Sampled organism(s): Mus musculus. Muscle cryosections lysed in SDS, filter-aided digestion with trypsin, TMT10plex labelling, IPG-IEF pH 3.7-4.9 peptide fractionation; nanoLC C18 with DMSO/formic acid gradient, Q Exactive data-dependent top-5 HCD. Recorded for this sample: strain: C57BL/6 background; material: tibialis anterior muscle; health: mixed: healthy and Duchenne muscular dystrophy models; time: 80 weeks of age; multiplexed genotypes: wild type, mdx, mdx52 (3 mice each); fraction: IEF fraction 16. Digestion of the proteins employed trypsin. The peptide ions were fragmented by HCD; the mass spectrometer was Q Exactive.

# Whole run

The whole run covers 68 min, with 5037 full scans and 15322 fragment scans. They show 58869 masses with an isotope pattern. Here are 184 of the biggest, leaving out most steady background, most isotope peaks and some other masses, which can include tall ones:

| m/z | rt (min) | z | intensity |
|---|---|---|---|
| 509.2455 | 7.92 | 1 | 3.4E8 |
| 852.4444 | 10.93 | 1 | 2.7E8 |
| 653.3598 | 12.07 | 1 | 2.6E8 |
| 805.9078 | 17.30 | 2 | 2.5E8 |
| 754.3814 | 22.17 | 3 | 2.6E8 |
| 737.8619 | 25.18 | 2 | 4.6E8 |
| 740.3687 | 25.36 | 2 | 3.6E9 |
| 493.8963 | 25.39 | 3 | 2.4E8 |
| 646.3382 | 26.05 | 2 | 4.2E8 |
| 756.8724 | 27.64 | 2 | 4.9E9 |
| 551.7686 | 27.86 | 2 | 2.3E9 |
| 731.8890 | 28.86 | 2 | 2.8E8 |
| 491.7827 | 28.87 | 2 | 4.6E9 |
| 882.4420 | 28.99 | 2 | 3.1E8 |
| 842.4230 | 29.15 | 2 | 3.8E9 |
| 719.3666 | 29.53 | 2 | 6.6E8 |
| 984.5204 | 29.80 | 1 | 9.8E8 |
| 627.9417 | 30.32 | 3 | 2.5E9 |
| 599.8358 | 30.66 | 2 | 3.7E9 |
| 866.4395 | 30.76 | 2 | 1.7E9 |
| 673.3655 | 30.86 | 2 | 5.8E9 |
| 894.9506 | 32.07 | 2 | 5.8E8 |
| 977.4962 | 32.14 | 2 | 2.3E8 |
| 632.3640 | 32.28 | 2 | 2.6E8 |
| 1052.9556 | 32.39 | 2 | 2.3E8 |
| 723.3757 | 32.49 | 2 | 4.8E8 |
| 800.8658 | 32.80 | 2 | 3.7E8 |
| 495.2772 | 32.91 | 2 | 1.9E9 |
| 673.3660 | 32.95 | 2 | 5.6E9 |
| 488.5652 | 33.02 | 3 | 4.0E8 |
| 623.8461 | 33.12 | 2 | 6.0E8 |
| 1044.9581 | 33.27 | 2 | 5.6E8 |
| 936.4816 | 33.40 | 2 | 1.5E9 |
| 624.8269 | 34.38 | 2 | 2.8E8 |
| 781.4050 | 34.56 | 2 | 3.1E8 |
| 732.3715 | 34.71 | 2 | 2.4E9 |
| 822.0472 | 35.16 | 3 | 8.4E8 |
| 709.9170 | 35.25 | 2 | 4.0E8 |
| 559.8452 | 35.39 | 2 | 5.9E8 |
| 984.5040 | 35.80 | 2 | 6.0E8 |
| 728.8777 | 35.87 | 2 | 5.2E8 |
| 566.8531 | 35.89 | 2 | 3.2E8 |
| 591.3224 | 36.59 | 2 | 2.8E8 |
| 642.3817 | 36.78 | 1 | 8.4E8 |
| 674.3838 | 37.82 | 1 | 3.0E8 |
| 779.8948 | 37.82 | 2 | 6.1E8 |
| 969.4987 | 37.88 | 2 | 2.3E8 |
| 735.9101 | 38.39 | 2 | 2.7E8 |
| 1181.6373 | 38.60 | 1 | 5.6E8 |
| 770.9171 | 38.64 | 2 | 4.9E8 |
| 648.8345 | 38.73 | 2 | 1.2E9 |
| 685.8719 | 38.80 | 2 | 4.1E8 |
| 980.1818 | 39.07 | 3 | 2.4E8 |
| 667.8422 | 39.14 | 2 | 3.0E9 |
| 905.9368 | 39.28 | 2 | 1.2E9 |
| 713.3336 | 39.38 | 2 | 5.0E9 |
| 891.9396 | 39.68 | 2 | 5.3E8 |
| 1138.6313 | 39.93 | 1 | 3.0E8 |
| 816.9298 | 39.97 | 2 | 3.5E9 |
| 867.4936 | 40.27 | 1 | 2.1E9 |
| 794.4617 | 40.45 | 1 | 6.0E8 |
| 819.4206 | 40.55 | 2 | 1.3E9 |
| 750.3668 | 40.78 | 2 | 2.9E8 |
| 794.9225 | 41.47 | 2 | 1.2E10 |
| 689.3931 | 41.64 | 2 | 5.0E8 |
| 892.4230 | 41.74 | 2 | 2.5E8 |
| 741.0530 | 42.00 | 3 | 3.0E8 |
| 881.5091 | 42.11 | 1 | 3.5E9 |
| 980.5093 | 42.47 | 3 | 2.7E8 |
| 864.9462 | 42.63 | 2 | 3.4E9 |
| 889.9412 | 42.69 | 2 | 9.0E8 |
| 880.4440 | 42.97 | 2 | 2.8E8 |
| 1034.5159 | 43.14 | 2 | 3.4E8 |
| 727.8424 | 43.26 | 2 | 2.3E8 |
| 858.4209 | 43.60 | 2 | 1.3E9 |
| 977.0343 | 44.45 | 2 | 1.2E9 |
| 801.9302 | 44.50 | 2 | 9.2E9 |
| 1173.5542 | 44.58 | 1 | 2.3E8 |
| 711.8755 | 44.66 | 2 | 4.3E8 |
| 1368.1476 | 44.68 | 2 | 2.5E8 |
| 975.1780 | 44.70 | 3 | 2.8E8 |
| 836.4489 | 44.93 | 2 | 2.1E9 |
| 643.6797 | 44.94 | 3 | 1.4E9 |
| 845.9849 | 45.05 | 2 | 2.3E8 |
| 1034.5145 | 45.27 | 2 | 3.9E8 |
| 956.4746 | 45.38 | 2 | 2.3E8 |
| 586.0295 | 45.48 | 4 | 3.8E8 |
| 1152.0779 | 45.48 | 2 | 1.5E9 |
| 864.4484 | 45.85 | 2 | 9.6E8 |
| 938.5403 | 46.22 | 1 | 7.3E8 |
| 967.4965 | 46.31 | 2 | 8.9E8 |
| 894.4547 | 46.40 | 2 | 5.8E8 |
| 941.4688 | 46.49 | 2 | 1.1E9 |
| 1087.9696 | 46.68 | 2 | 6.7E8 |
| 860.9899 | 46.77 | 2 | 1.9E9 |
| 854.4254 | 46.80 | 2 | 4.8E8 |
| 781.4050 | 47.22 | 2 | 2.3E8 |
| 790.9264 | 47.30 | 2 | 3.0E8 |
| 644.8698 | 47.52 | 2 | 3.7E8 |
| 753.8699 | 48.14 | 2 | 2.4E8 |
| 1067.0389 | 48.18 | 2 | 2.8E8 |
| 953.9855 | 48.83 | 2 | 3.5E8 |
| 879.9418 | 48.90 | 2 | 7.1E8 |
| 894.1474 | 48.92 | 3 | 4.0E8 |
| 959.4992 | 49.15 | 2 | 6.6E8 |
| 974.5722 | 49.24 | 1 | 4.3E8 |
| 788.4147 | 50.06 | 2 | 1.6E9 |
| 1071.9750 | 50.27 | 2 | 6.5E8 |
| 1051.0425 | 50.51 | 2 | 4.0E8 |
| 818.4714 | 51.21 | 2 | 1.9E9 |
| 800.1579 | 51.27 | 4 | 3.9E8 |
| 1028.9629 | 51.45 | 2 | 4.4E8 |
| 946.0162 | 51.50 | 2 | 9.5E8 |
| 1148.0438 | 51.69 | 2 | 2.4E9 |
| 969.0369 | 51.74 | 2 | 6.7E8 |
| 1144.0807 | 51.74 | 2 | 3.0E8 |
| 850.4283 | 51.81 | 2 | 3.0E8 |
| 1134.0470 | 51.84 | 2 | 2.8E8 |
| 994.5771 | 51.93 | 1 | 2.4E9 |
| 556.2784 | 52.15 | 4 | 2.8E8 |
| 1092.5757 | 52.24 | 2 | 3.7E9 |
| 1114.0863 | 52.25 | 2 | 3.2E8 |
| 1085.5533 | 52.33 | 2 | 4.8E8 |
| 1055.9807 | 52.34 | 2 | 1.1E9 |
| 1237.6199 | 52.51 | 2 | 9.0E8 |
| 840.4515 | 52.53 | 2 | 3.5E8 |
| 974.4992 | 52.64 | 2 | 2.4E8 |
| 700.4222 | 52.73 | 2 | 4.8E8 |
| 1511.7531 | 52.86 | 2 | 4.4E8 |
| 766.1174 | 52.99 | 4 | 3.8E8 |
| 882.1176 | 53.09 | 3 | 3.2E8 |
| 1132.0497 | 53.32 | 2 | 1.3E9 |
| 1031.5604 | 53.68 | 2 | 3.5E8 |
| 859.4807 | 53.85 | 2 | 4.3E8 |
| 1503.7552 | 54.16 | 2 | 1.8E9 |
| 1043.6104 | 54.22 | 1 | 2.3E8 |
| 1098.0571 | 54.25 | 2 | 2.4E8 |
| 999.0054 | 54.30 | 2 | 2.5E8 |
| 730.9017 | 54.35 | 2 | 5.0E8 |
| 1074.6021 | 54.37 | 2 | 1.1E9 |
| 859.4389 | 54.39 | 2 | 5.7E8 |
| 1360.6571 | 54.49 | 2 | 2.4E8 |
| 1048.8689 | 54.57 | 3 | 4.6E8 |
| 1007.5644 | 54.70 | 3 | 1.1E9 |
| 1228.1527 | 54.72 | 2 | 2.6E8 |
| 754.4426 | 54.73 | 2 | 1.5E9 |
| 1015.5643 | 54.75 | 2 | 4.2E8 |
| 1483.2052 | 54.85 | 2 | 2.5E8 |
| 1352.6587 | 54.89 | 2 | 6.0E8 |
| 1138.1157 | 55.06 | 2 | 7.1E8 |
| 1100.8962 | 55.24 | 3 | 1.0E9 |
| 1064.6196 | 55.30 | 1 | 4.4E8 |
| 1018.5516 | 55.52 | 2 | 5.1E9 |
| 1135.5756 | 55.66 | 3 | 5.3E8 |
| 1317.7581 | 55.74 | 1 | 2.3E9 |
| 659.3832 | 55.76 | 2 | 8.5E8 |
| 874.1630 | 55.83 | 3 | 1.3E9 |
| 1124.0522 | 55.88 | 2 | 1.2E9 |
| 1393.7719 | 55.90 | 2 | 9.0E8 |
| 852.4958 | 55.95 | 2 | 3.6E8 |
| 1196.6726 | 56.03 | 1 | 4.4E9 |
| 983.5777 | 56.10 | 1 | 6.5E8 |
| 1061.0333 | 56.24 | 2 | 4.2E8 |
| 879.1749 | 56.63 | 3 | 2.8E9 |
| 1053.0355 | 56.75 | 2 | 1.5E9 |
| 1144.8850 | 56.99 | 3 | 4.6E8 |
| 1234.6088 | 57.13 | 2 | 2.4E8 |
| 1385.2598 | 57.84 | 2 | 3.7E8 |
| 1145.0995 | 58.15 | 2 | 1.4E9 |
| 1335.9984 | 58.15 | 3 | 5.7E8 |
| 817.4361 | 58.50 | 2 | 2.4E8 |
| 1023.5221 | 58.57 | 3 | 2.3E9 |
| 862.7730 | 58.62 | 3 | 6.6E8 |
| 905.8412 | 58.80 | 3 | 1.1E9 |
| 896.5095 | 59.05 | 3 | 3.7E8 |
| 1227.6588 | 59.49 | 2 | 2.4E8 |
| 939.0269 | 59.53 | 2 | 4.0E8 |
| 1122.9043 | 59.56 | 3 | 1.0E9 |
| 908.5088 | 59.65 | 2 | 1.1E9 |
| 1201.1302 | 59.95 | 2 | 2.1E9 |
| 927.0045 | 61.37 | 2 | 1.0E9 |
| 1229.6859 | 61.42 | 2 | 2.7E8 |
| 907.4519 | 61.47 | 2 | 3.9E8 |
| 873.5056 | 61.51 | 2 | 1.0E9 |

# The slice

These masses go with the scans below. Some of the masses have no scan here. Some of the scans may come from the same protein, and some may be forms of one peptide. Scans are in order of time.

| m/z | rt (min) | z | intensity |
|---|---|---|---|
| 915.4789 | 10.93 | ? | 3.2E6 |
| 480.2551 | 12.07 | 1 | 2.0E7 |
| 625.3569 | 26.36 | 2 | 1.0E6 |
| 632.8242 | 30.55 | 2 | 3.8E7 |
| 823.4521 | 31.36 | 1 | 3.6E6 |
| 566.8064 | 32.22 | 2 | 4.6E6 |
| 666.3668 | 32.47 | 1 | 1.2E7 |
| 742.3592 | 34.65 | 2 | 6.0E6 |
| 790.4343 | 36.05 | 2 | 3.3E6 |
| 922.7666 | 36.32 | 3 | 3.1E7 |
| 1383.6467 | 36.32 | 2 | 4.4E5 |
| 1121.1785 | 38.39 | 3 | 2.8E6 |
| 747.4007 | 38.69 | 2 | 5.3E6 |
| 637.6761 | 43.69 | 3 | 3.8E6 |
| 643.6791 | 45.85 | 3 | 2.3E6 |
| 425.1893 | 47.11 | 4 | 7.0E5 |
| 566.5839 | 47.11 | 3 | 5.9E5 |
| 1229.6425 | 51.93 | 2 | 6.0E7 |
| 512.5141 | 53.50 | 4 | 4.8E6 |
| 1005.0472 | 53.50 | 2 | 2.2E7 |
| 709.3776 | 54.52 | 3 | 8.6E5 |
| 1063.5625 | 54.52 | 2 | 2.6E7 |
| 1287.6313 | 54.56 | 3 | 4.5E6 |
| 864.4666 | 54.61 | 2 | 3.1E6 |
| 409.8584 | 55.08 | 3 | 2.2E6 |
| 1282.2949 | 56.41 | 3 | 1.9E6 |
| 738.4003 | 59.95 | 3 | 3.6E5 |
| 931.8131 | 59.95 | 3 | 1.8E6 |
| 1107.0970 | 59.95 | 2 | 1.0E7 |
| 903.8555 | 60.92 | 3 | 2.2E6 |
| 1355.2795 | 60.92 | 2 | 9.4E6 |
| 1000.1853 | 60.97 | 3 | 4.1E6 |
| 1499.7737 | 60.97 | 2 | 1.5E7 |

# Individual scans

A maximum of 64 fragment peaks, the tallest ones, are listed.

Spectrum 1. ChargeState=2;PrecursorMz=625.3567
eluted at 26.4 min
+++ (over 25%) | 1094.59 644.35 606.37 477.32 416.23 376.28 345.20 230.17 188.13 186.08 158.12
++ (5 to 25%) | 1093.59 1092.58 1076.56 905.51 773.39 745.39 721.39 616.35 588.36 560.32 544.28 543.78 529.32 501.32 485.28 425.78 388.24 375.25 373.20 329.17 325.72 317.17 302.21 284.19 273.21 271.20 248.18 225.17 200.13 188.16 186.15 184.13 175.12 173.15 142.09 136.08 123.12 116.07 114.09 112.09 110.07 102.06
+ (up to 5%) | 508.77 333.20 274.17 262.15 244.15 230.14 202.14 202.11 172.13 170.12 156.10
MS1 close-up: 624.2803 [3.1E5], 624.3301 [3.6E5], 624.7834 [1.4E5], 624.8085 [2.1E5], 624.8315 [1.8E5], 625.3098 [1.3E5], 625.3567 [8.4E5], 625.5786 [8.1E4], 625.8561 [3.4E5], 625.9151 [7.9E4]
Matched peaks: {"376.28": "y1 +K[+229.1629]", "477.32": "y2 +T", "606.37": "y3 +E", "721.39": "y4 +D", "905.51": "y6 +AI", "345.20": "b1 +[+229.1629]-D", "416.23": "b2 +A", "529.32": "b3 +I", "644.35": "b4 +D", "773.39": "b5 +E", "588.36": "y3-H2O", "388.24": "a2", "501.32": "a3", "745.39": "a5", "616.35": "precursor-H2O 2+", "102.06": "imm(E)", "230.17": "intact tag"}
Possible identities:
* [+229.1629]-DAIDETK[+229.1629] (prob. 99%)

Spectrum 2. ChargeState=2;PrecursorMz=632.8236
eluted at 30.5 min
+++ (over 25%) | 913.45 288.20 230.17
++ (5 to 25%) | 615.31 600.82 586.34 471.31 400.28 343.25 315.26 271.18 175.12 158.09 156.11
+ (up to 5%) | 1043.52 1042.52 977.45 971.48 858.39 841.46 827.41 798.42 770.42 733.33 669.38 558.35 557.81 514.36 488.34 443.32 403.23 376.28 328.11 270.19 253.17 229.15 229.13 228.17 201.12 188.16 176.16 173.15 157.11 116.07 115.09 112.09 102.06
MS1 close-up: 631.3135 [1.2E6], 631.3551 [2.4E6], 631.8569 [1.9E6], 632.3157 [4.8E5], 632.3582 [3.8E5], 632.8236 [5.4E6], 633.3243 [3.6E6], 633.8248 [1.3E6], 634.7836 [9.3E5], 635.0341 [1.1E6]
Matched peaks: {"175.12": "y1 +R", "288.20": "y2 +L", "403.23": "y3 +D", "343.25": "b1 +[+229.1629]-L", "400.28": "b2 +G", "471.31": "b3 +A", "586.34": "b4 +D", "977.45": "b7 +M[+15.9949]ED", "157.11": "y1-H2O", "158.09": "y1-NH3", "270.19": "y2-H2O", "271.18": "y2-NH3", "615.31": "y5-CH4SO", "858.39": "y8-CH4SO", "669.38": "b5-CH4SO", "798.42": "b6-CH4SO", "913.45": "b7-CH4SO", "315.26": "a1", "443.32": "a3", "558.35": "a4", "600.82": "precursor-CH4SO 2+", "102.06": "imm(E)", "112.09": "imm(R-NH3)", "230.17": "intact tag"}
Possible identities:
* [+229.1629]-LGADM[+15.9949]EDLR (prob. 99%)

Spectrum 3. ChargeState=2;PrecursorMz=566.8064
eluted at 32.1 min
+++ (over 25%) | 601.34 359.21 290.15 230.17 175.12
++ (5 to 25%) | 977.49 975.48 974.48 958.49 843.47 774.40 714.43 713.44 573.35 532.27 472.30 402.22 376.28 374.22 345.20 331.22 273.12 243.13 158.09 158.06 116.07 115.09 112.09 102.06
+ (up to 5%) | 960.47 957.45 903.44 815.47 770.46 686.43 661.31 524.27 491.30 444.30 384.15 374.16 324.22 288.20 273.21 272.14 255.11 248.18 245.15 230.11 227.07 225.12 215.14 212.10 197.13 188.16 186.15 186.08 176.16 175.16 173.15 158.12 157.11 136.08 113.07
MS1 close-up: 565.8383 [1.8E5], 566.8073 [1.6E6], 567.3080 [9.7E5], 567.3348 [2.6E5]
Matched peaks: {"175.12": "y1 +R", "290.15": "y2 +D", "532.27": "y4 +LE", "661.31": "y5 +E", "774.40": "y6 +L", "359.21": "b1 +[+229.1629]-E", "472.30": "b2 +L", "601.34": "b3 +E", "714.43": "b4 +L", "843.47": "b5 +E", "958.49": "b6 +D", "157.11": "y1-H2O", "158.09": "y1-NH3", "272.14": "y2-H2O", "273.12": "y2-NH3", "331.22": "a1", "444.30": "a2", "573.35": "a3", "686.43": "a4", "815.47": "a5", "215.14": "internal-LE-CO", "225.12": "internal-LE-H2O", "243.13": "internal-LE", "102.06": "imm(E)", "112.09": "imm(R-NH3)", "230.17": "intact tag"}
Possible identities:
* [+229.1629]-ELELEDR (prob. 99%)

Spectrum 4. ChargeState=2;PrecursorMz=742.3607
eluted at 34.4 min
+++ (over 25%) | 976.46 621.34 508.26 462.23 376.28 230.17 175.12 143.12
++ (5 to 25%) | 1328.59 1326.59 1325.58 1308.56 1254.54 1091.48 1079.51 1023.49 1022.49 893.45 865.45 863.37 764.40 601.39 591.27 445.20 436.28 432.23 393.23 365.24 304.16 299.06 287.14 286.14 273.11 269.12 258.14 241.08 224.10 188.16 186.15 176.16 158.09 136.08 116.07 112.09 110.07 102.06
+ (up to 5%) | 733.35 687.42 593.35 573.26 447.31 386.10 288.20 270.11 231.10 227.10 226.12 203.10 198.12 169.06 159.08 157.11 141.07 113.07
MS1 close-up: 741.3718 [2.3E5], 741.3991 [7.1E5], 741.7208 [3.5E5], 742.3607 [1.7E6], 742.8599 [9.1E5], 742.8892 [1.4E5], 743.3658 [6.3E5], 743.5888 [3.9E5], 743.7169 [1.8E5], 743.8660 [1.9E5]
Matched peaks: {"175.12": "y1 +R", "304.16": "y2 +E", "462.23": "y4 +GT", "591.27": "y5 +E", "863.37": "y7 +E[+14.0157]E", "976.46": "y8 +I", "1091.48": "y9 +D", "393.23": "b1 +[+229.1629]-Y", "508.26": "b2 +D", "621.34": "b3 +I", "764.40": "b4 +E[+14.0157]", "893.45": "b5 +E", "1022.49": "b6 +E", "1079.51": "b7 +G", "157.11": "y1-H2O", "158.09": "y1-NH3", "287.14": "y2-NH3", "445.20": "y4-NH3", "573.26": "y5-H2O", "365.24": "a1", "593.35": "a3", "865.45": "a5", "733.35": "precursor-H2O 2+", "141.07": "internal-GT-H2O", "159.08": "internal-GT", "203.10": "internal-TE-CO", "231.10": "internal-TE", "273.11": "internal-E[+14.0157]E", "102.06": "imm(E)", "112.09": "imm(R-NH3)", "136.08": "imm(Y)", "230.17": "intact tag", "1023.49": "b6 iso1"}
Possible identities:
* [+229.1629]-YDIE[+14.0157]EEGTER (prob. 90%)

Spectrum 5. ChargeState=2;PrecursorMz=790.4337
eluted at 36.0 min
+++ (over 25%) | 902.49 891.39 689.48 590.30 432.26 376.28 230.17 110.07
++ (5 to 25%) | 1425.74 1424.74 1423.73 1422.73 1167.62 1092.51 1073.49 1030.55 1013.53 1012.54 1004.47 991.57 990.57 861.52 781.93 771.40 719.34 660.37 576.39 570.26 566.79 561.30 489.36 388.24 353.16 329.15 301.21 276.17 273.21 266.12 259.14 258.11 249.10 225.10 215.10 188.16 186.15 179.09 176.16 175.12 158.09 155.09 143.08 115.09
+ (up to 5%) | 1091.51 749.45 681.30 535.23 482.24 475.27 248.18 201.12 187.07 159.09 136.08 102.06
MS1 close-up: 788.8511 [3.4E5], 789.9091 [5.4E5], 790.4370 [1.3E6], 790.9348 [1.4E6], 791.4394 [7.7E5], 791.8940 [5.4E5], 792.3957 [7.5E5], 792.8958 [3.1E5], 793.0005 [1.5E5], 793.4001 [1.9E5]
Matched peaks: {"376.28": "y1 +K[+229.1629]", "489.36": "y2 +L", "576.39": "y3 +S", "689.48": "y4 +L", "861.52": "y6 +GD", "990.57": "y7 +E", "301.21": "b1 +[+229.1629]-A", "388.24": "b2 +S", "475.27": "b3 +S", "590.30": "b4 +D", "719.34": "b5 +E", "891.39": "b7 +GD", "1004.47": "b8 +L", "1091.51": "b9 +S", "1073.49": "b9-H2O", "273.21": "a1", "102.06": "imm(E)", "230.17": "intact tag", "991.57": "y7 iso1"}
Possible identities:
* [+229.1629]-ASSDEGDLSLK[+229.1629] (prob. 99%)

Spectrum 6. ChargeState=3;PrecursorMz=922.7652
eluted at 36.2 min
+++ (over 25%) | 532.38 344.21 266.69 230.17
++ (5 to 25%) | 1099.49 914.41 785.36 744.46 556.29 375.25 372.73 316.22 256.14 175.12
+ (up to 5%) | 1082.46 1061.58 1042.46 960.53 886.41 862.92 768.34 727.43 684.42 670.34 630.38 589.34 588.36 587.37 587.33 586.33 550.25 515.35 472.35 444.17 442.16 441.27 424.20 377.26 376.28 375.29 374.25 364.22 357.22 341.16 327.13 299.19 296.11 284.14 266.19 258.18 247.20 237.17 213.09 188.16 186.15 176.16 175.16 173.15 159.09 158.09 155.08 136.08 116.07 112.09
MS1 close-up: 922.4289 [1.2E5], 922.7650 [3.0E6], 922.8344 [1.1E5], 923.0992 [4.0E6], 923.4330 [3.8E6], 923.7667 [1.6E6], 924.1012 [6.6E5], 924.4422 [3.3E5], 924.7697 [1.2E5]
Matched peaks: {"175.12": "y1 +R", "532.38": "y2 +K[+229.1629]", "266.69": "y2 2+", "744.46": "y4 +PD", "372.73": "y4 2+", "960.53": "y6 +TD", "1061.58": "y7 +T", "862.92": "y12 2+", "344.21": "b1 +[+229.1629]-N", "441.27": "b2 +P", "556.29": "b3 +D", "670.34": "b4 +N", "785.36": "b5 +D", "914.41": "b6 +E", "1042.46": "b7 +Q", "1099.49": "b8 +G", "158.09": "y1-NH3", "515.35": "y2-NH3", "258.18": "y2-NH3 2+", "630.38": "y3-NH3", "727.43": "y4-NH3", "364.22": "y4-NH3 2+", "768.34": "b5-NH3", "1082.46": "b8-NH3", "316.22": "a1", "886.41": "a6", "155.08": "internal-GP", "213.09": "internal-PD", "256.14": "internal-PW-CO", "284.14": "internal-PW", "327.13": "internal-PDN", "341.16": "internal-GPW", "442.16": "internal-PDND", "444.17": "internal-PWC[+57.0215]", "112.09": "imm(R-NH3)", "136.08": "imm(Y)", "159.09": "imm(W)", "230.17": "intact tag"}
Possible identities:
* [+229.1629]-NPDNDEQGPWC[+57.0215]YTTDPDK[+229.1629]R (prob. 99%)

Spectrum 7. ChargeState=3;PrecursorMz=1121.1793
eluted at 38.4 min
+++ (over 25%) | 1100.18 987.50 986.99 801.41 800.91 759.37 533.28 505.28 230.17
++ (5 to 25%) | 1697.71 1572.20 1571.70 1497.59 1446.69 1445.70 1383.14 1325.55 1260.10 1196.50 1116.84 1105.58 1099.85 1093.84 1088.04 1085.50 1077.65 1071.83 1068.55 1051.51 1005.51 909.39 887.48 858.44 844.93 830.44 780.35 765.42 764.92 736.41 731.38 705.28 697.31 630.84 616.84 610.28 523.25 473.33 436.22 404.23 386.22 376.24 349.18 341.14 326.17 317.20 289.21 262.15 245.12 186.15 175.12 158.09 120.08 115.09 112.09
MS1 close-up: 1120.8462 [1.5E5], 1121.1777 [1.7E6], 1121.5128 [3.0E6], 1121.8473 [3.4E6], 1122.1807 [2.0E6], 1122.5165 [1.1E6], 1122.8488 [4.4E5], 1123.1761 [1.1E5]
Matched peaks: {"175.12": "y1 +R", "262.15": "y2 +S", "349.18": "y3 +S", "436.22": "y4 +S", "523.25": "y5 +S", "610.28": "y6 +S", "697.31": "y7 +S", "317.20": "b1 +[+229.1629]-S", "404.23": "b2 +S", "533.28": "b3 +E", "759.37": "b5 +PE", "858.44": "b6 +V", "1005.51": "b7 +F", "630.84": "b9 2+ +VR", "800.91": "b12 2+ +PQD", "986.99": "b16 2+", "1051.51": "b17 2+ +E", "158.09": "y1-NH3", "245.12": "y2-NH3", "780.35": "y8-CH4SO", "909.39": "y9-CH4SO", "1196.50": "y12-CH4SO", "1325.55": "y13-CH4SO", "1497.59": "y15-CH4SO", "1697.71": "y17-CH4SO", "386.22": "b2-H2O", "987.50": "b7-H2O", "289.21": "a1", "376.24": "a2", "505.28": "a3", "731.38": "a5", "830.44": "a6", "1099.85": "precursor-CH4SO 3+", "326.17": "internal-PEV", "341.14": "internal-PQD", "112.09": "imm(R-NH3)", "120.08": "imm(F)", "230.17": "intact tag", "801.41": "b12 2+ iso1"}
Possible identities:
* [+229.1629]-SSEPEVFVRPQDSIGDEASEEM[+15.9949]SSSSSSR (prob. 99%)

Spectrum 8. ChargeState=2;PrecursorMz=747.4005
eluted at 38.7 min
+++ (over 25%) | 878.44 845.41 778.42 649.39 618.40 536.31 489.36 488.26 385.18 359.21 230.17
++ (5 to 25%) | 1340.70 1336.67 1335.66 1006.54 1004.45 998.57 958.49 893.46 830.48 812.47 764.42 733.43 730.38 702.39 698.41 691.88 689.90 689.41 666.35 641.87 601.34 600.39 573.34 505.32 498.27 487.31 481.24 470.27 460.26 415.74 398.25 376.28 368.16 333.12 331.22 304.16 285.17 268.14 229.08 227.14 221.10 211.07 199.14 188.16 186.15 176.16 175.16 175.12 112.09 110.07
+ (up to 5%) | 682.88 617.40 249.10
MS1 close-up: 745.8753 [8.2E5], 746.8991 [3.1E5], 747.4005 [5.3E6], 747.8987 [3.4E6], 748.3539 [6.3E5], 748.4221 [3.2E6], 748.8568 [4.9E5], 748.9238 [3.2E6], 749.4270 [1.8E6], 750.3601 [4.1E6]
Matched peaks: {"376.28": "y1 +K[+229.1629]", "536.31": "y2 +C[+57.0215]", "649.39": "y3 +I", "764.42": "y4 +D", "893.46": "y5 +E", "1006.54": "y6 +L", "359.21": "b1 +[+229.1629]-E", "488.26": "b2 +E", "601.34": "b3 +L", "730.38": "b4 +E", "845.41": "b5 +D", "958.49": "b6 +I", "331.22": "a1", "460.26": "a2", "573.34": "a3", "702.39": "a4", "230.17": "intact tag"}
Possible identities:
* [+229.1629]-EELEDIC[+57.0215]K[+229.1629] (prob. 99%)

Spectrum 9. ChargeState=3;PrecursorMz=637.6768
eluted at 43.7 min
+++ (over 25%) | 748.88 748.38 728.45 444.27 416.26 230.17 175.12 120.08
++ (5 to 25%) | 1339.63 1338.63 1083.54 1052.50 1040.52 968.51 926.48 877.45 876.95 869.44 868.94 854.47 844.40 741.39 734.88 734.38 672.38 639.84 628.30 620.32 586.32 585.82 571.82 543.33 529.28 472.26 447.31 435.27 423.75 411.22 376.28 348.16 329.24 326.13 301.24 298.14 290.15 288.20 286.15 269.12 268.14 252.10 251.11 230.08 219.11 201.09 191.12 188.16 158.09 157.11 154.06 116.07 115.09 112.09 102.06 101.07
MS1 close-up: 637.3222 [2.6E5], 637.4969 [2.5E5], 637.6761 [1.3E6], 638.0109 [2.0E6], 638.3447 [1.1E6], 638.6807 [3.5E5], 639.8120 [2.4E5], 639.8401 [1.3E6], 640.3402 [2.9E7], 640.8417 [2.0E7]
Matched peaks: {"175.12": "y1 +R", "416.26": "y3 +LQ", "628.30": "y5 +DD[-18.0106]", "741.39": "y6 +I", "854.47": "y7 +L", "968.51": "y8 +N", "1083.54": "y9 +D", "620.32": "y10 2+ +R", "734.38": "y12 2+ +VE", "329.24": "b1 +[+229.1629]-V", "444.27": "b2 +D", "543.33": "b3 +V", "672.38": "b4 +E", "472.26": "b6 2+ +RD", "529.28": "b7 2+ +N", "585.82": "b8 2+ +L", "748.38": "b11 2+ +IDD[-18.0106]", "157.11": "y1-H2O", "158.09": "y1-NH3", "286.15": "y2-NH3", "926.48": "b6-NH3", "1040.52": "b7-NH3", "301.24": "a1", "230.08": "internal-DN", "326.13": "internal-IDD[-18.0106]", "101.07": "imm(Q)", "102.06": "imm(E)", "112.09": "imm(R-NH3)", "230.17": "intact tag", "586.32": "b8 2+ iso1", "734.88": "y12 2+ iso1", "748.88": "b11 2+ iso1"}
Possible identities:
* [+229.1629]-VDVERDNLIDD[-18.0106]LQR (prob. 45%)
* [+229.1629]-VDVERDNLID[-18.0106]DLQR (prob. 45%)

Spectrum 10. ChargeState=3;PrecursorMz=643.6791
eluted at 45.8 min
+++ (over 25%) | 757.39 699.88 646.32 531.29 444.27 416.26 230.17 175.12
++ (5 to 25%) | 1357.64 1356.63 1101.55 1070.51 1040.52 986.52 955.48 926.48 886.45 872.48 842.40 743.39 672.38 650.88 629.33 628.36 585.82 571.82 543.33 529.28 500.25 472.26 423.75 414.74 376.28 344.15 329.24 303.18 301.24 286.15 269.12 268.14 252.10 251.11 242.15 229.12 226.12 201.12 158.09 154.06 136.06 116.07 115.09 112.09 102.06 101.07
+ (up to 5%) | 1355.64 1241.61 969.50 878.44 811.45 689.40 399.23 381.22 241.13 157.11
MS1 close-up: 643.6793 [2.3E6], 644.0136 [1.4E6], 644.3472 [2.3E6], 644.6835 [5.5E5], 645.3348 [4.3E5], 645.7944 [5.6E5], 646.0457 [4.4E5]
Matched peaks: {"175.12": "y1 +R", "303.18": "y2 +Q", "416.26": "y3 +L", "531.29": "y4 +D", "646.32": "y5 +D", "872.48": "y7 +LI", "986.52": "y8 +N", "1101.55": "y9 +D", "629.33": "y10 2+ +R", "743.39": "y12 2+ +VE", "329.24": "b1 +[+229.1629]-V", "444.27": "b2 +D", "543.33": "b3 +V", "672.38": "b4 +E", "414.74": "b5 2+ +R", "472.26": "b6 2+ +D", "529.28": "b7 2+ +N", "585.82": "b8 2+ +L", "699.88": "b10 2+ +ID", "757.39": "b11 2+ +D", "157.11": "y1-H2O", "158.09": "y1-NH3", "286.15": "y2-NH3", "399.23": "y3-NH3", "969.50": "y8-NH3", "811.45": "b5-NH3", "926.48": "b6-NH3", "1040.52": "b7-NH3", "301.24": "a1", "201.12": "internal-VE-CO", "229.12": "internal-VE", "242.15": "internal-LQ", "344.15": "internal-DVE", "500.25": "internal-DVER", "101.07": "imm(Q)", "102.06": "imm(E)", "112.09": "imm(R-NH3)", "230.17": "intact tag"}
Possible identities:
* [+229.1629]-VDVERDNLIDDLQR (prob. 99%)

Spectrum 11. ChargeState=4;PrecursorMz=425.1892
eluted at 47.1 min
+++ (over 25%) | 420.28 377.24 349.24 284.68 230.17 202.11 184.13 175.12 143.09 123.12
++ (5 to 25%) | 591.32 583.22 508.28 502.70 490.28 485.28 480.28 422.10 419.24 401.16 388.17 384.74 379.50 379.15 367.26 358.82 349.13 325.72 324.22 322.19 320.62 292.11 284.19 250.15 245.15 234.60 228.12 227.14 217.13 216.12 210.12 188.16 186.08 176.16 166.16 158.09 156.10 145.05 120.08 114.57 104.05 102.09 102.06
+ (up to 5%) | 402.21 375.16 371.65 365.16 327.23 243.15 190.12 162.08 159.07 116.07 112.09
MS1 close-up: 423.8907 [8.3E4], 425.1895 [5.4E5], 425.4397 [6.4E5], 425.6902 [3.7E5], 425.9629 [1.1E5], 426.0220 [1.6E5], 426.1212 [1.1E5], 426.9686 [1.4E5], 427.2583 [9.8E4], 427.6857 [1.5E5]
Matched peaks: {"175.12": "y1 +R", "322.19": "y2 +F", "419.24": "y3 +P", "210.12": "y3 2+", "490.28": "y4 +A", "377.24": "b1 +[+229.1629]-F", "508.28": "b2 +M", "158.09": "y1-NH3", "402.21": "y3-NH3", "591.32": "b3-H2O", "349.24": "a1", "480.28": "a2", "102.06": "imm(E)", "104.05": "imm(M)", "112.09": "imm(R-NH3)", "120.08": "imm(F)", "230.17": "intact tag"}
Possible identities:
* [+229.1629]-FMTEDTTDAPFR, carrying a calcium ion in place of two protons (+37.947 Da) at an undetermined site (prob. 90%)

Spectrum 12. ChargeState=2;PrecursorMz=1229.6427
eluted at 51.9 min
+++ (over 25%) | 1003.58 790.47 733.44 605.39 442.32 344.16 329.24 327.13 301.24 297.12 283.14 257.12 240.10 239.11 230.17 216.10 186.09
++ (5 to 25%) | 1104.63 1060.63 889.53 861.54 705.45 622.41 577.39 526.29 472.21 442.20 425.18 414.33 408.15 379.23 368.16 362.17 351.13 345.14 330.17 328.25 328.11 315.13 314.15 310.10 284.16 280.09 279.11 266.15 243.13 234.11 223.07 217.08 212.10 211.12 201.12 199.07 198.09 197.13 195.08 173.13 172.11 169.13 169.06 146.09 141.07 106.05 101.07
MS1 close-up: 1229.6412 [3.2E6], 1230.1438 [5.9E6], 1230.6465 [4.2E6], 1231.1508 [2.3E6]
Matched peaks: {"106.05": "y1 +S", "234.11": "y2 +Q", "362.17": "y3 +Q", "329.24": "b1 +[+229.1629]-V", "442.32": "b2 +I", "605.39": "b3 +Y", "733.44": "b4 +Q", "790.47": "b5 +G", "889.53": "b6 +V", "1003.58": "b7 +N", "1104.63": "b8 +T", "216.10": "y2-H2O", "217.08": "y2-NH3", "344.16": "y3-H2O", "345.14": "y3-NH3", "472.21": "y4-H2O", "301.24": "a1", "414.33": "a2", "577.39": "a3", "705.45": "a4", "861.54": "a6", "266.15": "internal-PVS-H2O", "283.14": "internal-PGQ", "284.16": "internal-PVS", "297.12": "internal-EGQ-H2O", "314.15": "internal-GQQ", "315.13": "internal-EGQ", "330.17": "internal-SLE", "442.20": "internal-GQQQ", "526.29": "internal-PVSLE", "101.07": "imm(Q)", "230.17": "intact tag"}
Possible identities:
* [+229.1629]-VIYQGVNTPGQPVSLEGQQQS (prob. 99%)

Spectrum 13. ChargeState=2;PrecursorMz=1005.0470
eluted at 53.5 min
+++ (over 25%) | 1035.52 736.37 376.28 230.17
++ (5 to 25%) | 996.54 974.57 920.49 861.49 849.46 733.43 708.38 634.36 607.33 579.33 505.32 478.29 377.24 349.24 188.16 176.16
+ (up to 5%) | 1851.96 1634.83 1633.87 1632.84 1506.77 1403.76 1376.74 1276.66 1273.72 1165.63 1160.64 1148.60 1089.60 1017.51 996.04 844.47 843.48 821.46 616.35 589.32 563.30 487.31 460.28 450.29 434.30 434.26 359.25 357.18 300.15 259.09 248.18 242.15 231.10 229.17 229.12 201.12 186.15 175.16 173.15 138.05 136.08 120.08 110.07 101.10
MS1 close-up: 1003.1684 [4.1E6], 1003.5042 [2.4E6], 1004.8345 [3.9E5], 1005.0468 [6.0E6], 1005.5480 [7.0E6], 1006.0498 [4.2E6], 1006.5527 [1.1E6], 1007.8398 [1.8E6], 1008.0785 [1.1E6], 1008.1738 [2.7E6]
Matched peaks: {"376.28": "y1 +K[+229.1629]", "505.32": "y2 +E", "634.36": "y3 +E", "733.43": "y4 +V", "861.49": "y5 +Q", "974.57": "y6 +L", "1089.60": "y7 +D", "1160.64": "y8 +A", "1273.72": "y9 +L", "1632.84": "y12 +TEE", "377.24": "b1 +[+229.1629]-F", "478.29": "b2 +T", "607.33": "b3 +E", "736.37": "b4 +E", "849.46": "b5 +L", "920.49": "b6 +A", "1035.52": "b7 +D", "1148.60": "b8 +L", "1276.66": "b9 +Q", "359.25": "y1-NH3", "487.31": "y2-H2O", "616.35": "y3-H2O", "843.48": "y5-H2O", "844.47": "y5-NH3", "460.28": "b2-H2O", "589.32": "b3-H2O", "1017.51": "b7-H2O", "349.24": "a1", "450.29": "a2", "579.33": "a3", "708.38": "a4", "821.46": "a5", "996.04": "precursor-H2O 2+", "996.54": "precursor-NH3 2+", "201.12": "internal-DL-CO", "229.12": "internal-DL", "231.10": "internal-TE", "242.15": "internal-LQ", "259.09": "internal-EE", "300.15": "internal-LAD", "357.18": "internal-DLQ", "120.08": "imm(F)", "230.17": "intact tag"}
Possible identities:
* [+229.1629]-FTEELADLQVEEK[+229.1629] (prob. 99%)

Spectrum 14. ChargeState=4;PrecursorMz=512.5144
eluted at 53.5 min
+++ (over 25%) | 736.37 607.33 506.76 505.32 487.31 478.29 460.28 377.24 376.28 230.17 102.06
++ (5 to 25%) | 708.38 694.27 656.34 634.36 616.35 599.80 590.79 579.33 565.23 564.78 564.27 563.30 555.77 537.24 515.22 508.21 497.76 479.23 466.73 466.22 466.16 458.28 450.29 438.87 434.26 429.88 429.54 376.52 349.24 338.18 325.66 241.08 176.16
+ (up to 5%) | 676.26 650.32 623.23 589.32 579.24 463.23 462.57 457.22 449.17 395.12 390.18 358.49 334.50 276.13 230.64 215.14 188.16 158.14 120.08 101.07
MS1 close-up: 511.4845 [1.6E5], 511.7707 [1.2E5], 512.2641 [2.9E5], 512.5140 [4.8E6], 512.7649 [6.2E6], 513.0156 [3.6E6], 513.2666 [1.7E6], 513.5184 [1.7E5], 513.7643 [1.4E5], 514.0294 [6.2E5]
Against scan 13, the neutral mass is about 37.95 Da heavier. The peaks in common include that scan's b1, b2, b3, b4, y1, y2 and y3.
Matched peaks: {"376.28": "y1 +K[+229.1629]", "505.32": "y2 +E", "634.36": "y3 +E", "564.27": "y7 2+", "599.80": "y8 2+ +A", "656.34": "y9 2+ +L", "377.24": "b1 +[+229.1629]-F", "478.29": "b2 +T", "607.33": "b3 +E", "736.37": "b4 +E", "487.31": "y2-H2O", "616.35": "y3-H2O", "555.77": "y7-NH3 2+", "590.79": "y8-H2O 2+", "460.28": "b2-H2O", "589.32": "b3-H2O", "349.24": "a1", "450.29": "a2", "579.33": "a3", "708.38": "a4", "395.12": "internal-D[+37.9469]LQ", "466.16": "internal-AD[+37.9469]LQ", "101.07": "imm(Q)", "102.06": "imm(E)", "120.08": "imm(F)", "230.17": "intact tag", "564.78": "y7 2+ iso1"}
Possible identities:
* [+229.1629]-FTEELADLQVEEK[+229.1629] + a calcium ion in place of two protons (+37.947 Da) (site open) (prob. 90%)

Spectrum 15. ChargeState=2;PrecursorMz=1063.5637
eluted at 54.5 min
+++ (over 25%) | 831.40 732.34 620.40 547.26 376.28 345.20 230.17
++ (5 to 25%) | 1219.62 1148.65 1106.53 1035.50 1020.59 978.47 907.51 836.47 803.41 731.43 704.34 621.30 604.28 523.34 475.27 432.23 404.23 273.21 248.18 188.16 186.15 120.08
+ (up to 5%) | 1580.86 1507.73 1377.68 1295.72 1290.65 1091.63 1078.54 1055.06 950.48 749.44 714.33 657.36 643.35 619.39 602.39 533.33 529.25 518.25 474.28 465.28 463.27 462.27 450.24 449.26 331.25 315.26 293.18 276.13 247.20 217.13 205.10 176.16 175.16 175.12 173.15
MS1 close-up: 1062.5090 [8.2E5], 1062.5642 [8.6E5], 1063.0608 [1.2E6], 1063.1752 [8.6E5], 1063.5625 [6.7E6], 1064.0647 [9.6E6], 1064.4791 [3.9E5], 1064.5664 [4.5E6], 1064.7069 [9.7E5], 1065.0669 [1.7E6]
Matched peaks: {"376.28": "y1 +K[+229.1629]", "523.34": "y2 +F", "620.40": "y3 +P", "749.44": "y4 +E", "836.47": "y5 +S", "907.51": "y6 +A", "1020.59": "y7 +L", "1091.63": "y8 +A", "1148.65": "y9 +G", "1295.72": "y10 +F", "345.20": "b1 +[+229.1629]-D", "432.23": "b2 +S", "547.26": "b3 +D", "604.28": "b4 +G", "732.34": "b5 +Q", "831.40": "b6 +V", "978.47": "b7 +F", "1035.50": "b8 +G", "1106.53": "b9 +A", "1219.62": "b10 +L", "1290.65": "b11 +A", "1377.68": "b12 +S", "602.39": "y3-H2O", "731.43": "y4-H2O", "529.25": "b3-H2O", "714.33": "b5-H2O", "404.23": "a2", "704.34": "a5", "803.41": "a6", "950.48": "a7", "1078.54": "a9", "1055.06": "precursor-NH3 2+", "205.10": "internal-FG", "276.13": "internal-FGA", "120.08": "imm(F)", "230.17": "intact tag"}
Possible identities:
* [+229.1629]-DSDGQVFGALASEPFK[+229.1629] (prob. 99%)

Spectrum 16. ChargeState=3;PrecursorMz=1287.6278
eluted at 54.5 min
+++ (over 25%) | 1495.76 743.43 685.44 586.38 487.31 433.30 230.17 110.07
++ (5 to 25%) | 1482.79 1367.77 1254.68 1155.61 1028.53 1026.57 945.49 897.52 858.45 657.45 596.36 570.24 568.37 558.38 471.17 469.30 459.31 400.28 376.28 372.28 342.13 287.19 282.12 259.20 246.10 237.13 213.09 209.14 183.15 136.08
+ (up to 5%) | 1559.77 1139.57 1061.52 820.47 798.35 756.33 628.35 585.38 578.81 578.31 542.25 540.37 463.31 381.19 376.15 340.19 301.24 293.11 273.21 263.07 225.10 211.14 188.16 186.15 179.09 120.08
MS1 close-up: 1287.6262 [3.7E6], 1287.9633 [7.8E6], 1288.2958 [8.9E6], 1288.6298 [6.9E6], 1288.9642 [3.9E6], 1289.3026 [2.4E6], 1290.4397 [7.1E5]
Matched peaks: {"376.28": "y1 +K[+229.1629]", "433.30": "y2 +G", "596.36": "y3 +Y", "743.43": "y4 +F", "858.45": "y5 +D", "945.49": "y6 +S", "1559.77": "y11", "287.19": "b1 +[+229.1629]-G", "400.28": "b2 +L", "487.31": "b3 +S", "586.38": "b4 +V", "685.44": "b5 +V", "897.52": "b7 +PD", "1026.57": "b8 +E", "1155.61": "b9 +E", "1254.68": "b10 +V", "1367.77": "b11 +I", "1482.79": "b12 +D", "1028.53": "y7-CH4SO", "1495.76": "y11-CH4SO", "469.30": "b3-H2O", "568.37": "b4-H2O", "259.20": "a1", "372.28": "a2", "459.31": "a3", "558.38": "a4", "657.45": "a5", "183.15": "internal-PL-CO", "209.14": "internal-HV-CO", "211.14": "internal-PL", "213.09": "internal-PD", "225.10": "internal-SH", "237.13": "internal-HV", "263.07": "internal-DM[+15.9949]", "282.12": "internal-GSH", "293.11": "internal-YE", "340.19": "internal-PLE", "342.13": "internal-PDE", "376.15": "internal-IDM[+15.9949]", "381.19": "internal-GSHV", "471.17": "internal-PDEE", "570.24": "internal-PDEEV", "110.07": "imm(H)", "120.08": "imm(F)", "136.08": "imm(Y)", "230.17": "intact tag"}
Possible identities:
* [+229.1629]-GLSVVPDEEVIDM[+15.9949]YEGSHVPLEQM[+15.9949]SDFYGK[+229.1629] (prob. 99%)

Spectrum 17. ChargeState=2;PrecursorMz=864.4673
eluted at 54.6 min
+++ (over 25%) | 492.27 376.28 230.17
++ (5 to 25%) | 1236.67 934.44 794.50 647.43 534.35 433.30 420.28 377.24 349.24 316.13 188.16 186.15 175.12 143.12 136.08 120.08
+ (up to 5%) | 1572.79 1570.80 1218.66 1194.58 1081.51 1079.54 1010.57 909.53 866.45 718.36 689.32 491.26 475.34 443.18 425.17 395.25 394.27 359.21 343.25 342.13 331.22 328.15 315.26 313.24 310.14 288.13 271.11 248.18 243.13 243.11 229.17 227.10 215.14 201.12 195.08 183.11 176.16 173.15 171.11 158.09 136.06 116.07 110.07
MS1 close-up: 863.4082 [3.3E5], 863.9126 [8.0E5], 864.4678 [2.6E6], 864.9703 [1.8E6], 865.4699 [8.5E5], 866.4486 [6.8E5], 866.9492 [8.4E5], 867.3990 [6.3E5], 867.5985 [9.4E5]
Matched peaks: {"376.28": "y1 +K[+229.1629]", "433.30": "y2 +G", "534.35": "y3 +T", "647.43": "y4 +L", "794.50": "y5 +F", "909.53": "y6 +D", "1010.57": "y7 +T", "1236.67": "y9 +PE", "377.24": "b1 +[+229.1629]-F", "492.27": "b2 +N[+0.9840]", "718.36": "b4 +PE", "934.44": "b6 +TD", "1081.51": "b7 +F", "1194.58": "b8 +L", "1218.66": "y9-H2O", "349.24": "a1", "215.14": "internal-LT", "227.10": "internal-PE", "310.14": "internal-PET-H2O", "328.15": "internal-PET", "342.13": "internal-N[+0.9840]PE", "443.18": "internal-N[+0.9840]PET", "120.08": "imm(F)", "230.17": "intact tag"}
Possible identities:
* [+229.1629]-FN[+0.9840]PETDFLTGK[+229.1629] (prob. 99%)

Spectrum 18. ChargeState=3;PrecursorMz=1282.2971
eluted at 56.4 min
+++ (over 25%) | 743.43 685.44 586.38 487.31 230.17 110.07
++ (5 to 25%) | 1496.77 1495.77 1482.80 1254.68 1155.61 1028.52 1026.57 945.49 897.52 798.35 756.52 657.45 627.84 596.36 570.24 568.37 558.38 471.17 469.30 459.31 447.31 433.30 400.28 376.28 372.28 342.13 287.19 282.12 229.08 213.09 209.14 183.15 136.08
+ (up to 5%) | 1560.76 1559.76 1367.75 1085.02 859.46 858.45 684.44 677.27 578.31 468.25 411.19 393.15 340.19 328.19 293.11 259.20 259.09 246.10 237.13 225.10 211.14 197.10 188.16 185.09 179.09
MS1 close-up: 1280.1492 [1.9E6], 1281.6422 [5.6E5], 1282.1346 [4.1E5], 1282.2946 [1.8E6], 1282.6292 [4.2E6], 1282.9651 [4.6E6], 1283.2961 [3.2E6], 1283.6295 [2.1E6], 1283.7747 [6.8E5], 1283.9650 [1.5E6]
Relative to scan 16, this peptide measures about 15.99 Da lighter. Shared peaks include scan 16's b12, y1, y2, y3, y4, y5, y6 and y11.
Matched peaks: {"376.28": "y1 +K[+229.1629]", "433.30": "y2 +G", "596.36": "y3 +Y", "743.43": "y4 +F", "858.45": "y5 +D", "945.49": "y6 +S", "1559.76": "y11", "287.19": "b1 +[+229.1629]-G", "400.28": "b2 +L", "487.31": "b3 +S", "586.38": "b4 +V", "685.44": "b5 +V", "897.52": "b7 +PD", "1026.57": "b8 +E", "1155.61": "b9 +E", "1254.68": "b10 +V", "1367.75": "b11 +I", "1482.80": "b12 +D", "1028.52": "y7-CH4SO", "1495.77": "y11-CH4SO", "469.30": "b3-H2O", "568.37": "b4-H2O", "1085.02": "b18-H2O 2+", "259.20": "a1", "372.28": "a2", "459.31": "a3", "558.38": "a4", "657.45": "a5", "183.15": "internal-PL-CO", "185.09": "internal-PD-CO", "197.10": "internal-SH-CO", "209.14": "internal-HV-CO", "211.14": "internal-PL", "213.09": "internal-PD", "225.10": "internal-SH", "237.13": "internal-HV", "259.09": "internal-EE", "282.12": "internal-GSH", "293.11": "internal-YE", "328.19": "internal-VID", "340.19": "internal-PLE", "342.13": "internal-PDE", "468.25": "internal-PLEQ", "471.17": "internal-PDEE", "570.24": "internal-PDEEV", "110.07": "imm(H)", "136.08": "imm(Y)", "230.17": "intact tag", "859.46": "y5 iso1", "1496.77": "y11-CH4SO iso1", "1560.76": "y11 iso1"}
Possible identities:
* [+229.1629]-GLSVVPDEEVIDMYEGSHVPLEQM[+15.9949]SDFYGK[+229.1629] (prob. 95%)

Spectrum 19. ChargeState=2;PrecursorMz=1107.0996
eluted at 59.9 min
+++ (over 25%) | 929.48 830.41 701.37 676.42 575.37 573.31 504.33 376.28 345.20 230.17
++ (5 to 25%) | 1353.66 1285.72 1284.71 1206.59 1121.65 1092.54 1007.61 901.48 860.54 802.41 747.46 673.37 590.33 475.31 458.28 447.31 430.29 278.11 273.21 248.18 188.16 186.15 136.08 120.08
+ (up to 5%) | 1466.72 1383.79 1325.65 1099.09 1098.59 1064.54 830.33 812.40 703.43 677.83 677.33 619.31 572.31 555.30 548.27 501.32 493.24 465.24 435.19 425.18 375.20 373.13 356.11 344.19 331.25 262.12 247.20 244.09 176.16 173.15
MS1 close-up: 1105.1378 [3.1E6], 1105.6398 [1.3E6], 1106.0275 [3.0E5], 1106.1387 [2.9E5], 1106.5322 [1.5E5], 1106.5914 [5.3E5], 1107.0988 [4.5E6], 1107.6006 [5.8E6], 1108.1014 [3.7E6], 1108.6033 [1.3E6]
Matched peaks: {"376.28": "y1 +K[+229.1629]", "447.31": "y2 +A", "504.33": "y3 +G", "575.37": "y4 +A", "676.42": "y5 +T", "747.46": "y6 +A", "860.54": "y7 +L", "1007.61": "y8 +F", "1121.65": "y9 +N", "1284.71": "y10 +Y", "1383.79": "y11 +V", "345.20": "b1 +[+229.1629]-D", "458.28": "b2 +I", "573.31": "b3 +N[+0.9840]", "701.37": "b4 +Q", "830.41": "b5 +E", "929.48": "b6 +V", "1092.54": "b7 +Y", "1206.59": "b8 +N", "1353.66": "b9 +F", "1466.72": "b10 +L", "555.30": "b3-H2O", "812.40": "b5-H2O", "430.29": "a2", "673.37": "a4", "802.41": "a5", "901.48": "a6", "1064.54": "a7", "1325.65": "a9", "1098.59": "precursor-NH3 2+", "244.09": "internal-N[+0.9840]Q", "262.12": "internal-NF", "278.11": "internal-YN", "373.13": "internal-N[+0.9840]QE", "375.20": "internal-NFL", "425.18": "internal-YNF", "120.08": "imm(F)", "136.08": "imm(Y)", "230.17": "intact tag", "1099.09": "precursor-NH3 2+ iso1", "1285.72": "y10 iso1"}
Possible identities:
* [+229.1629]-DIN[+0.9840]QEVYNFLATAGAK[+229.1629] (prob. 99%)

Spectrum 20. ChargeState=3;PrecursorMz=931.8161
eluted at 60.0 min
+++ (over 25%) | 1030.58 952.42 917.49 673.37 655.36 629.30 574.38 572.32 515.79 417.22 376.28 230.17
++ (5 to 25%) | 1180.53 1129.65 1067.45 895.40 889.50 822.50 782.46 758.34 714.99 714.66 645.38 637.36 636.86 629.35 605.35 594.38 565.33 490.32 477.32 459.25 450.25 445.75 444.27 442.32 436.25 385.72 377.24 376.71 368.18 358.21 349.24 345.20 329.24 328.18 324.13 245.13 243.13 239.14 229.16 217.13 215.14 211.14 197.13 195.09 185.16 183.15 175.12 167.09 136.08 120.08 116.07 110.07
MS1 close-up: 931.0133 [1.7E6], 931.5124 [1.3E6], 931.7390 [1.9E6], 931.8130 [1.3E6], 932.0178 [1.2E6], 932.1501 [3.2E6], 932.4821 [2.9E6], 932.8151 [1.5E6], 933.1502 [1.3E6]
Matched peaks: no assignments
Possible identities: unassigned

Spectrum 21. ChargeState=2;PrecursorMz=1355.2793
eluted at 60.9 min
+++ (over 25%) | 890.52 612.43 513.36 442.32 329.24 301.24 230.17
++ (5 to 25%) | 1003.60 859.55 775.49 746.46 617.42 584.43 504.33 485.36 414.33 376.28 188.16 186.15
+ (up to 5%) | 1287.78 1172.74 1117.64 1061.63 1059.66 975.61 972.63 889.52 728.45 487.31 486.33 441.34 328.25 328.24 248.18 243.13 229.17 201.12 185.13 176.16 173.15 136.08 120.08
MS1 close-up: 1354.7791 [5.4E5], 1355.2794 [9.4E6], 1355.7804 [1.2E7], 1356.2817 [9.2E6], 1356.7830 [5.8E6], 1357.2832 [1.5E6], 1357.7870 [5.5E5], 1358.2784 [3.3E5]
Matched peaks: {"376.28": "y1 +K[+229.1629]", "504.33": "y2 +Q", "617.42": "y3 +I", "746.46": "y4 +E", "859.55": "y5 +L", "972.63": "y6 +I", "1059.66": "y7 +S", "1172.74": "y8 +I", "1287.78": "y9 +D", "329.24": "b1 +[+229.1629]-V", "442.32": "b2 +I", "513.36": "b3 +A", "612.43": "b4 +V", "775.49": "b5 +Y", "890.52": "b6 +D", "1003.60": "b7 +L", "1117.64": "b9 +GG", "486.33": "y2-H2O", "487.31": "y2-NH3", "728.45": "y4-H2O", "301.24": "a1", "414.33": "a2", "485.36": "a3", "584.43": "a4", "975.61": "a7", "185.13": "internal-IA", "201.12": "internal-IS", "243.13": "internal-LE", "120.08": "imm(F)", "136.08": "imm(Y)", "230.17": "intact tag"}
Possible identities:
* [+229.1629]-VIAVYDLGGGTFDISILEIQK[+229.1629] (prob. 99%)

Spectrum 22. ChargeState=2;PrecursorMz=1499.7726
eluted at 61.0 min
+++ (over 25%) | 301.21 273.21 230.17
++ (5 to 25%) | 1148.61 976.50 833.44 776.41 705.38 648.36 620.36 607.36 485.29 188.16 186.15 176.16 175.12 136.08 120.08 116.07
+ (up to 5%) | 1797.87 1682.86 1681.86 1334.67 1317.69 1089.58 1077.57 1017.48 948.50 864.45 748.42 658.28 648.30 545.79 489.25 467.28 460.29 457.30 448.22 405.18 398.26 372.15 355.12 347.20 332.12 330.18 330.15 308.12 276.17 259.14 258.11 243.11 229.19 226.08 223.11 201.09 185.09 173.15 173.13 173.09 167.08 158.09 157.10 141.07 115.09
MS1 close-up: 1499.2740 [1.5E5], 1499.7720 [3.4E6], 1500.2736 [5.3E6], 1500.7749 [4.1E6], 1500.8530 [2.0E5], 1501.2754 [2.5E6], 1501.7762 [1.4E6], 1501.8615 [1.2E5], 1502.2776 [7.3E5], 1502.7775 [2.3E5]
Matched peaks: {"175.12": "y1 +R", "276.17": "y2 +T", "347.20": "y3 +A", "460.29": "y4 +L", "607.36": "y5 +F", "864.45": "y7 +QE", "1077.57": "y9 +VN", "1148.61": "y10 +A", "1334.67": "y12 +AD", "1681.86": "y15 +FSL", "301.21": "b1 +[+229.1629]-A", "398.26": "b2 +P", "485.29": "b3 +S", "648.36": "b4 +Y", "705.38": "b5 +G", "776.41": "b6 +A", "833.44": "b7 +G", "976.50": "b8 +E[+14.0157]", "1089.58": "b9 +L", "1317.69": "b11 +LD", "158.09": "y1-NH3", "259.14": "y2-NH3", "330.18": "y3-NH3", "467.28": "b3-H2O", "273.21": "a1", "457.30": "a3", "620.36": "a4", "748.42": "a6", "948.50": "a8", "157.10": "internal-PS-CO", "167.08": "internal-PS-H2O", "173.09": "internal-AT", "185.09": "internal-PS", "201.09": "internal-GE[+14.0157]", "243.11": "internal-NQ", "258.11": "internal-QE", "308.12": "internal-SYG", "372.15": "internal-NQE", "405.18": "internal-QEF", "120.08": "imm(F)", "136.08": "imm(Y)", "230.17": "intact tag", "1682.86": "y15 iso1"}
Possible identities:
* [+229.1629]-APSYGAGE[+14.0157]LLDFSLADAVNQEFLATR (prob. 90%)

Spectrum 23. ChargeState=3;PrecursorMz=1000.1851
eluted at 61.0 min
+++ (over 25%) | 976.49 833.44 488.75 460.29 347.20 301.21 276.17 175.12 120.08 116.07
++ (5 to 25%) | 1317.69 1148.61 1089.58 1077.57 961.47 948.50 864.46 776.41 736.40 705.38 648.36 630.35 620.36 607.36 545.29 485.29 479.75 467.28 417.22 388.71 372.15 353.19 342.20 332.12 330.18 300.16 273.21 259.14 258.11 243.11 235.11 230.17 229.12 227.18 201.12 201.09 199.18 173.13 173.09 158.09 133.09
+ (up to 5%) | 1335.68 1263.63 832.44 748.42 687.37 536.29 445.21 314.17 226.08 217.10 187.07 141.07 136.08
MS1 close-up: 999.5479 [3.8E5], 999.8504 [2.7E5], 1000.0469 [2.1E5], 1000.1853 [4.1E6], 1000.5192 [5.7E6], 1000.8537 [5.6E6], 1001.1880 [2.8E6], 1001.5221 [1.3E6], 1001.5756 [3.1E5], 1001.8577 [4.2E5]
Same neutral mass as scan 22, in a different charge state and at about the same time. Shared peaks include that scan's y1, y2, y3, y4, y5, y7, y9 and y10.
Matched peaks: {"175.12": "y1 +R", "276.17": "y2 +T", "347.20": "y3 +A", "460.29": "y4 +L", "607.36": "y5 +F", "736.40": "y6 +E", "864.46": "y7 +Q", "1077.57": "y9 +VN", "1148.61": "y10 +A", "1263.63": "y11 +D", "301.21": "b1 +[+229.1629]-A", "485.29": "b3 +PS", "648.36": "b4 +Y", "705.38": "b5 +G", "776.41": "b6 +A", "833.44": "b7 +G", "976.49": "b8 +E[+14.0157]", "1089.58": "b9 +L", "1317.69": "b11 +LD", "158.09": "y1-NH3", "259.14": "y2-NH3", "330.18": "y3-NH3", "961.47": "y8-NH3", "467.28": "b3-H2O", "630.35": "b4-H2O", "687.37": "b5-H2O", "273.21": "a1", "620.36": "a4", "748.42": "a6", "948.50": "a8", "173.09": "internal-AT", "173.13": "internal-SL-CO", "187.07": "internal-AD", "199.18": "internal-LL-CO", "201.09": "internal-GE[+14.0157]", "201.12": "internal-SL", "217.10": "internal-FS-H2O", "227.18": "internal-LL", "229.12": "internal-LD", "235.11": "internal-FS", "243.11": "internal-NQ", "258.11": "internal-QE", "300.16": "internal-LAD", "314.17": "internal-GE[+14.0157]L", "342.20": "internal-LLD", "372.15": "internal-NQE", "120.08": "imm(F)", "136.08": "imm(Y)", "230.17": "intact tag"}
Possible identities:
* [+229.1629]-APSYGAGE[+14.0157]LLDFSLADAVNQEFLATR (prob. 90%)

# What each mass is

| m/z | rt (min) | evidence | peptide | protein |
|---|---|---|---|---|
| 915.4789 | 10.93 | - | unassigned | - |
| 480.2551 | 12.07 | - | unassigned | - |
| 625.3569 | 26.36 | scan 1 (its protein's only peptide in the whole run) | [+229.1629]-DAIDETK[+229.1629] | Pla2g7 (rests on one peptide) |
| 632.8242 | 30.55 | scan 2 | [+229.1629]-LGADM[+15.9949]EDLR | Apoe |
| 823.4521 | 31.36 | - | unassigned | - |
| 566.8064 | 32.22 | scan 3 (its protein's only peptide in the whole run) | [+229.1629]-ELELEDR | Mical3 (rests on one peptide) |
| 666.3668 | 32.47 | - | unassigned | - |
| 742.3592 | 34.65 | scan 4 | [+229.1629]-YDIE[+14.0157]EEGTER | Obscn |
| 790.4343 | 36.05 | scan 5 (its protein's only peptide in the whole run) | [+229.1629]-ASSDEGDLSLK[+229.1629] | Myo18b (rests on one peptide) |
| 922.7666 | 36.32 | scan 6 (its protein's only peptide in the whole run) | [+229.1629]-NPDNDEQGPWC[+57.0215]YTTDPDK[+229.1629]R | Plg (rests on one peptide) |
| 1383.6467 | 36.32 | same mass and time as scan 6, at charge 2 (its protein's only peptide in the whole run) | [+229.1629]-NPDNDEQGPWC[+57.0215]YTTDPDK[+229.1629]R | Plg (rests on one peptide) |
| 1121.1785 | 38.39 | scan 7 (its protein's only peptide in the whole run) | [+229.1629]-SSEPEVFVRPQDSIGDEASEEM[+15.9949]SSSSSSR | Svs4 (rests on one peptide) |
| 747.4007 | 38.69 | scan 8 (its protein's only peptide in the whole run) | [+229.1629]-EELEDIC[+57.0215]K[+229.1629] | Sart3 (rests on one peptide) |
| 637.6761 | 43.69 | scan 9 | [+229.1629]-VDVERDNLIDD[-18.0106]LQR (site uncertain) | Des |
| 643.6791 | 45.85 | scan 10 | [+229.1629]-VDVERDNLIDDLQR | Des |
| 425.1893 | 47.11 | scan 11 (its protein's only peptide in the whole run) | [+229.1629]-FMTEDTTDAPFR with a calcium ion in place of two protons (+37.947 Da); the site is not settled | Serpinb1a (rests on one peptide) |
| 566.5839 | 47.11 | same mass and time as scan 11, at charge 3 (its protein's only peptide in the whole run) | [+229.1629]-FMTEDTTDAPFR and a calcium ion in place of two protons (+37.947 Da), position not fixed by the fragments | Serpinb1a (rests on one peptide) |
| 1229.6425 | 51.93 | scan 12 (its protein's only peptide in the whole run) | [+229.1629]-VIYQGVNTPGQPVSLEGQQQS | Mybpc1 (rests on one peptide) |
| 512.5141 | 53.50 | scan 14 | [+229.1629]-FTEELADLQVEEK[+229.1629] + a calcium ion in place of two protons (+37.947 Da) (site open) | Obscn |
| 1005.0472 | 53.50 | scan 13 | [+229.1629]-FTEELADLQVEEK[+229.1629] | Obscn |
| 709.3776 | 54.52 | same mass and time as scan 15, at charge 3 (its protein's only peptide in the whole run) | [+229.1629]-DSDGQVFGALASEPFK[+229.1629] | Oxr1 (rests on one peptide) |
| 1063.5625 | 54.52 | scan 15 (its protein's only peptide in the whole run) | [+229.1629]-DSDGQVFGALASEPFK[+229.1629] | Oxr1 (rests on one peptide) |
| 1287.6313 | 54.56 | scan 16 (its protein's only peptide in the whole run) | [+229.1629]-GLSVVPDEEVIDM[+15.9949]YEGSHVPLEQM[+15.9949]SDFYGK[+229.1629] | Nt5dc3 (rests on one peptide) |
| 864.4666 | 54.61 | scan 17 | [+229.1629]-FN[+0.9840]PETDFLTGK[+229.1629] | Aco2 |
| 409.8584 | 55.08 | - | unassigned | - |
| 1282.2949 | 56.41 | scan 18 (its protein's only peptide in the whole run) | [+229.1629]-GLSVVPDEEVIDMYEGSHVPLEQM[+15.9949]SDFYGK[+229.1629] | Nt5dc3 (rests on one peptide) |
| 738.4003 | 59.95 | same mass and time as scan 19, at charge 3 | [+229.1629]-DIN[+0.9840]QEVYNFLATAGAK[+229.1629] | Aco2 |
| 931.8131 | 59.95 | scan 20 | unassigned | - |
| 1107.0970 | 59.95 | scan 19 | [+229.1629]-DIN[+0.9840]QEVYNFLATAGAK[+229.1629] | Aco2 |
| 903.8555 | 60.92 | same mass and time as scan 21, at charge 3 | [+229.1629]-VIAVYDLGGGTFDISILEIQK[+229.1629] | Hspa9 |
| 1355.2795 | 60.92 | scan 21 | [+229.1629]-VIAVYDLGGGTFDISILEIQK[+229.1629] | Hspa9 |
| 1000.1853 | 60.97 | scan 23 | [+229.1629]-APSYGAGE[+14.0157]LLDFSLADAVNQEFLATR | Des |
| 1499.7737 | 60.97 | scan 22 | [+229.1629]-APSYGAGE[+14.0157]LLDFSLADAVNQEFLATR | Des |

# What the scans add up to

- Scans 4, 13 and 14: 2 peptides of Obscurin (Obscn, A2AAJ9). These scans cover residues 376-385 and 3350-3362 of its 8886 residues.
- Scans 9, 10, 22 and 23: 2 peptides of Desmin (Des, P31001). These scans cover residues 79-104 and 175-188 of its 469 residues.
- Scans 17 and 19: 2 peptides of Aconitate hydratase, mitochondrial (Aco2, Q99KI0). These scans cover residues 145-160 and 507-517 of its 780 residues.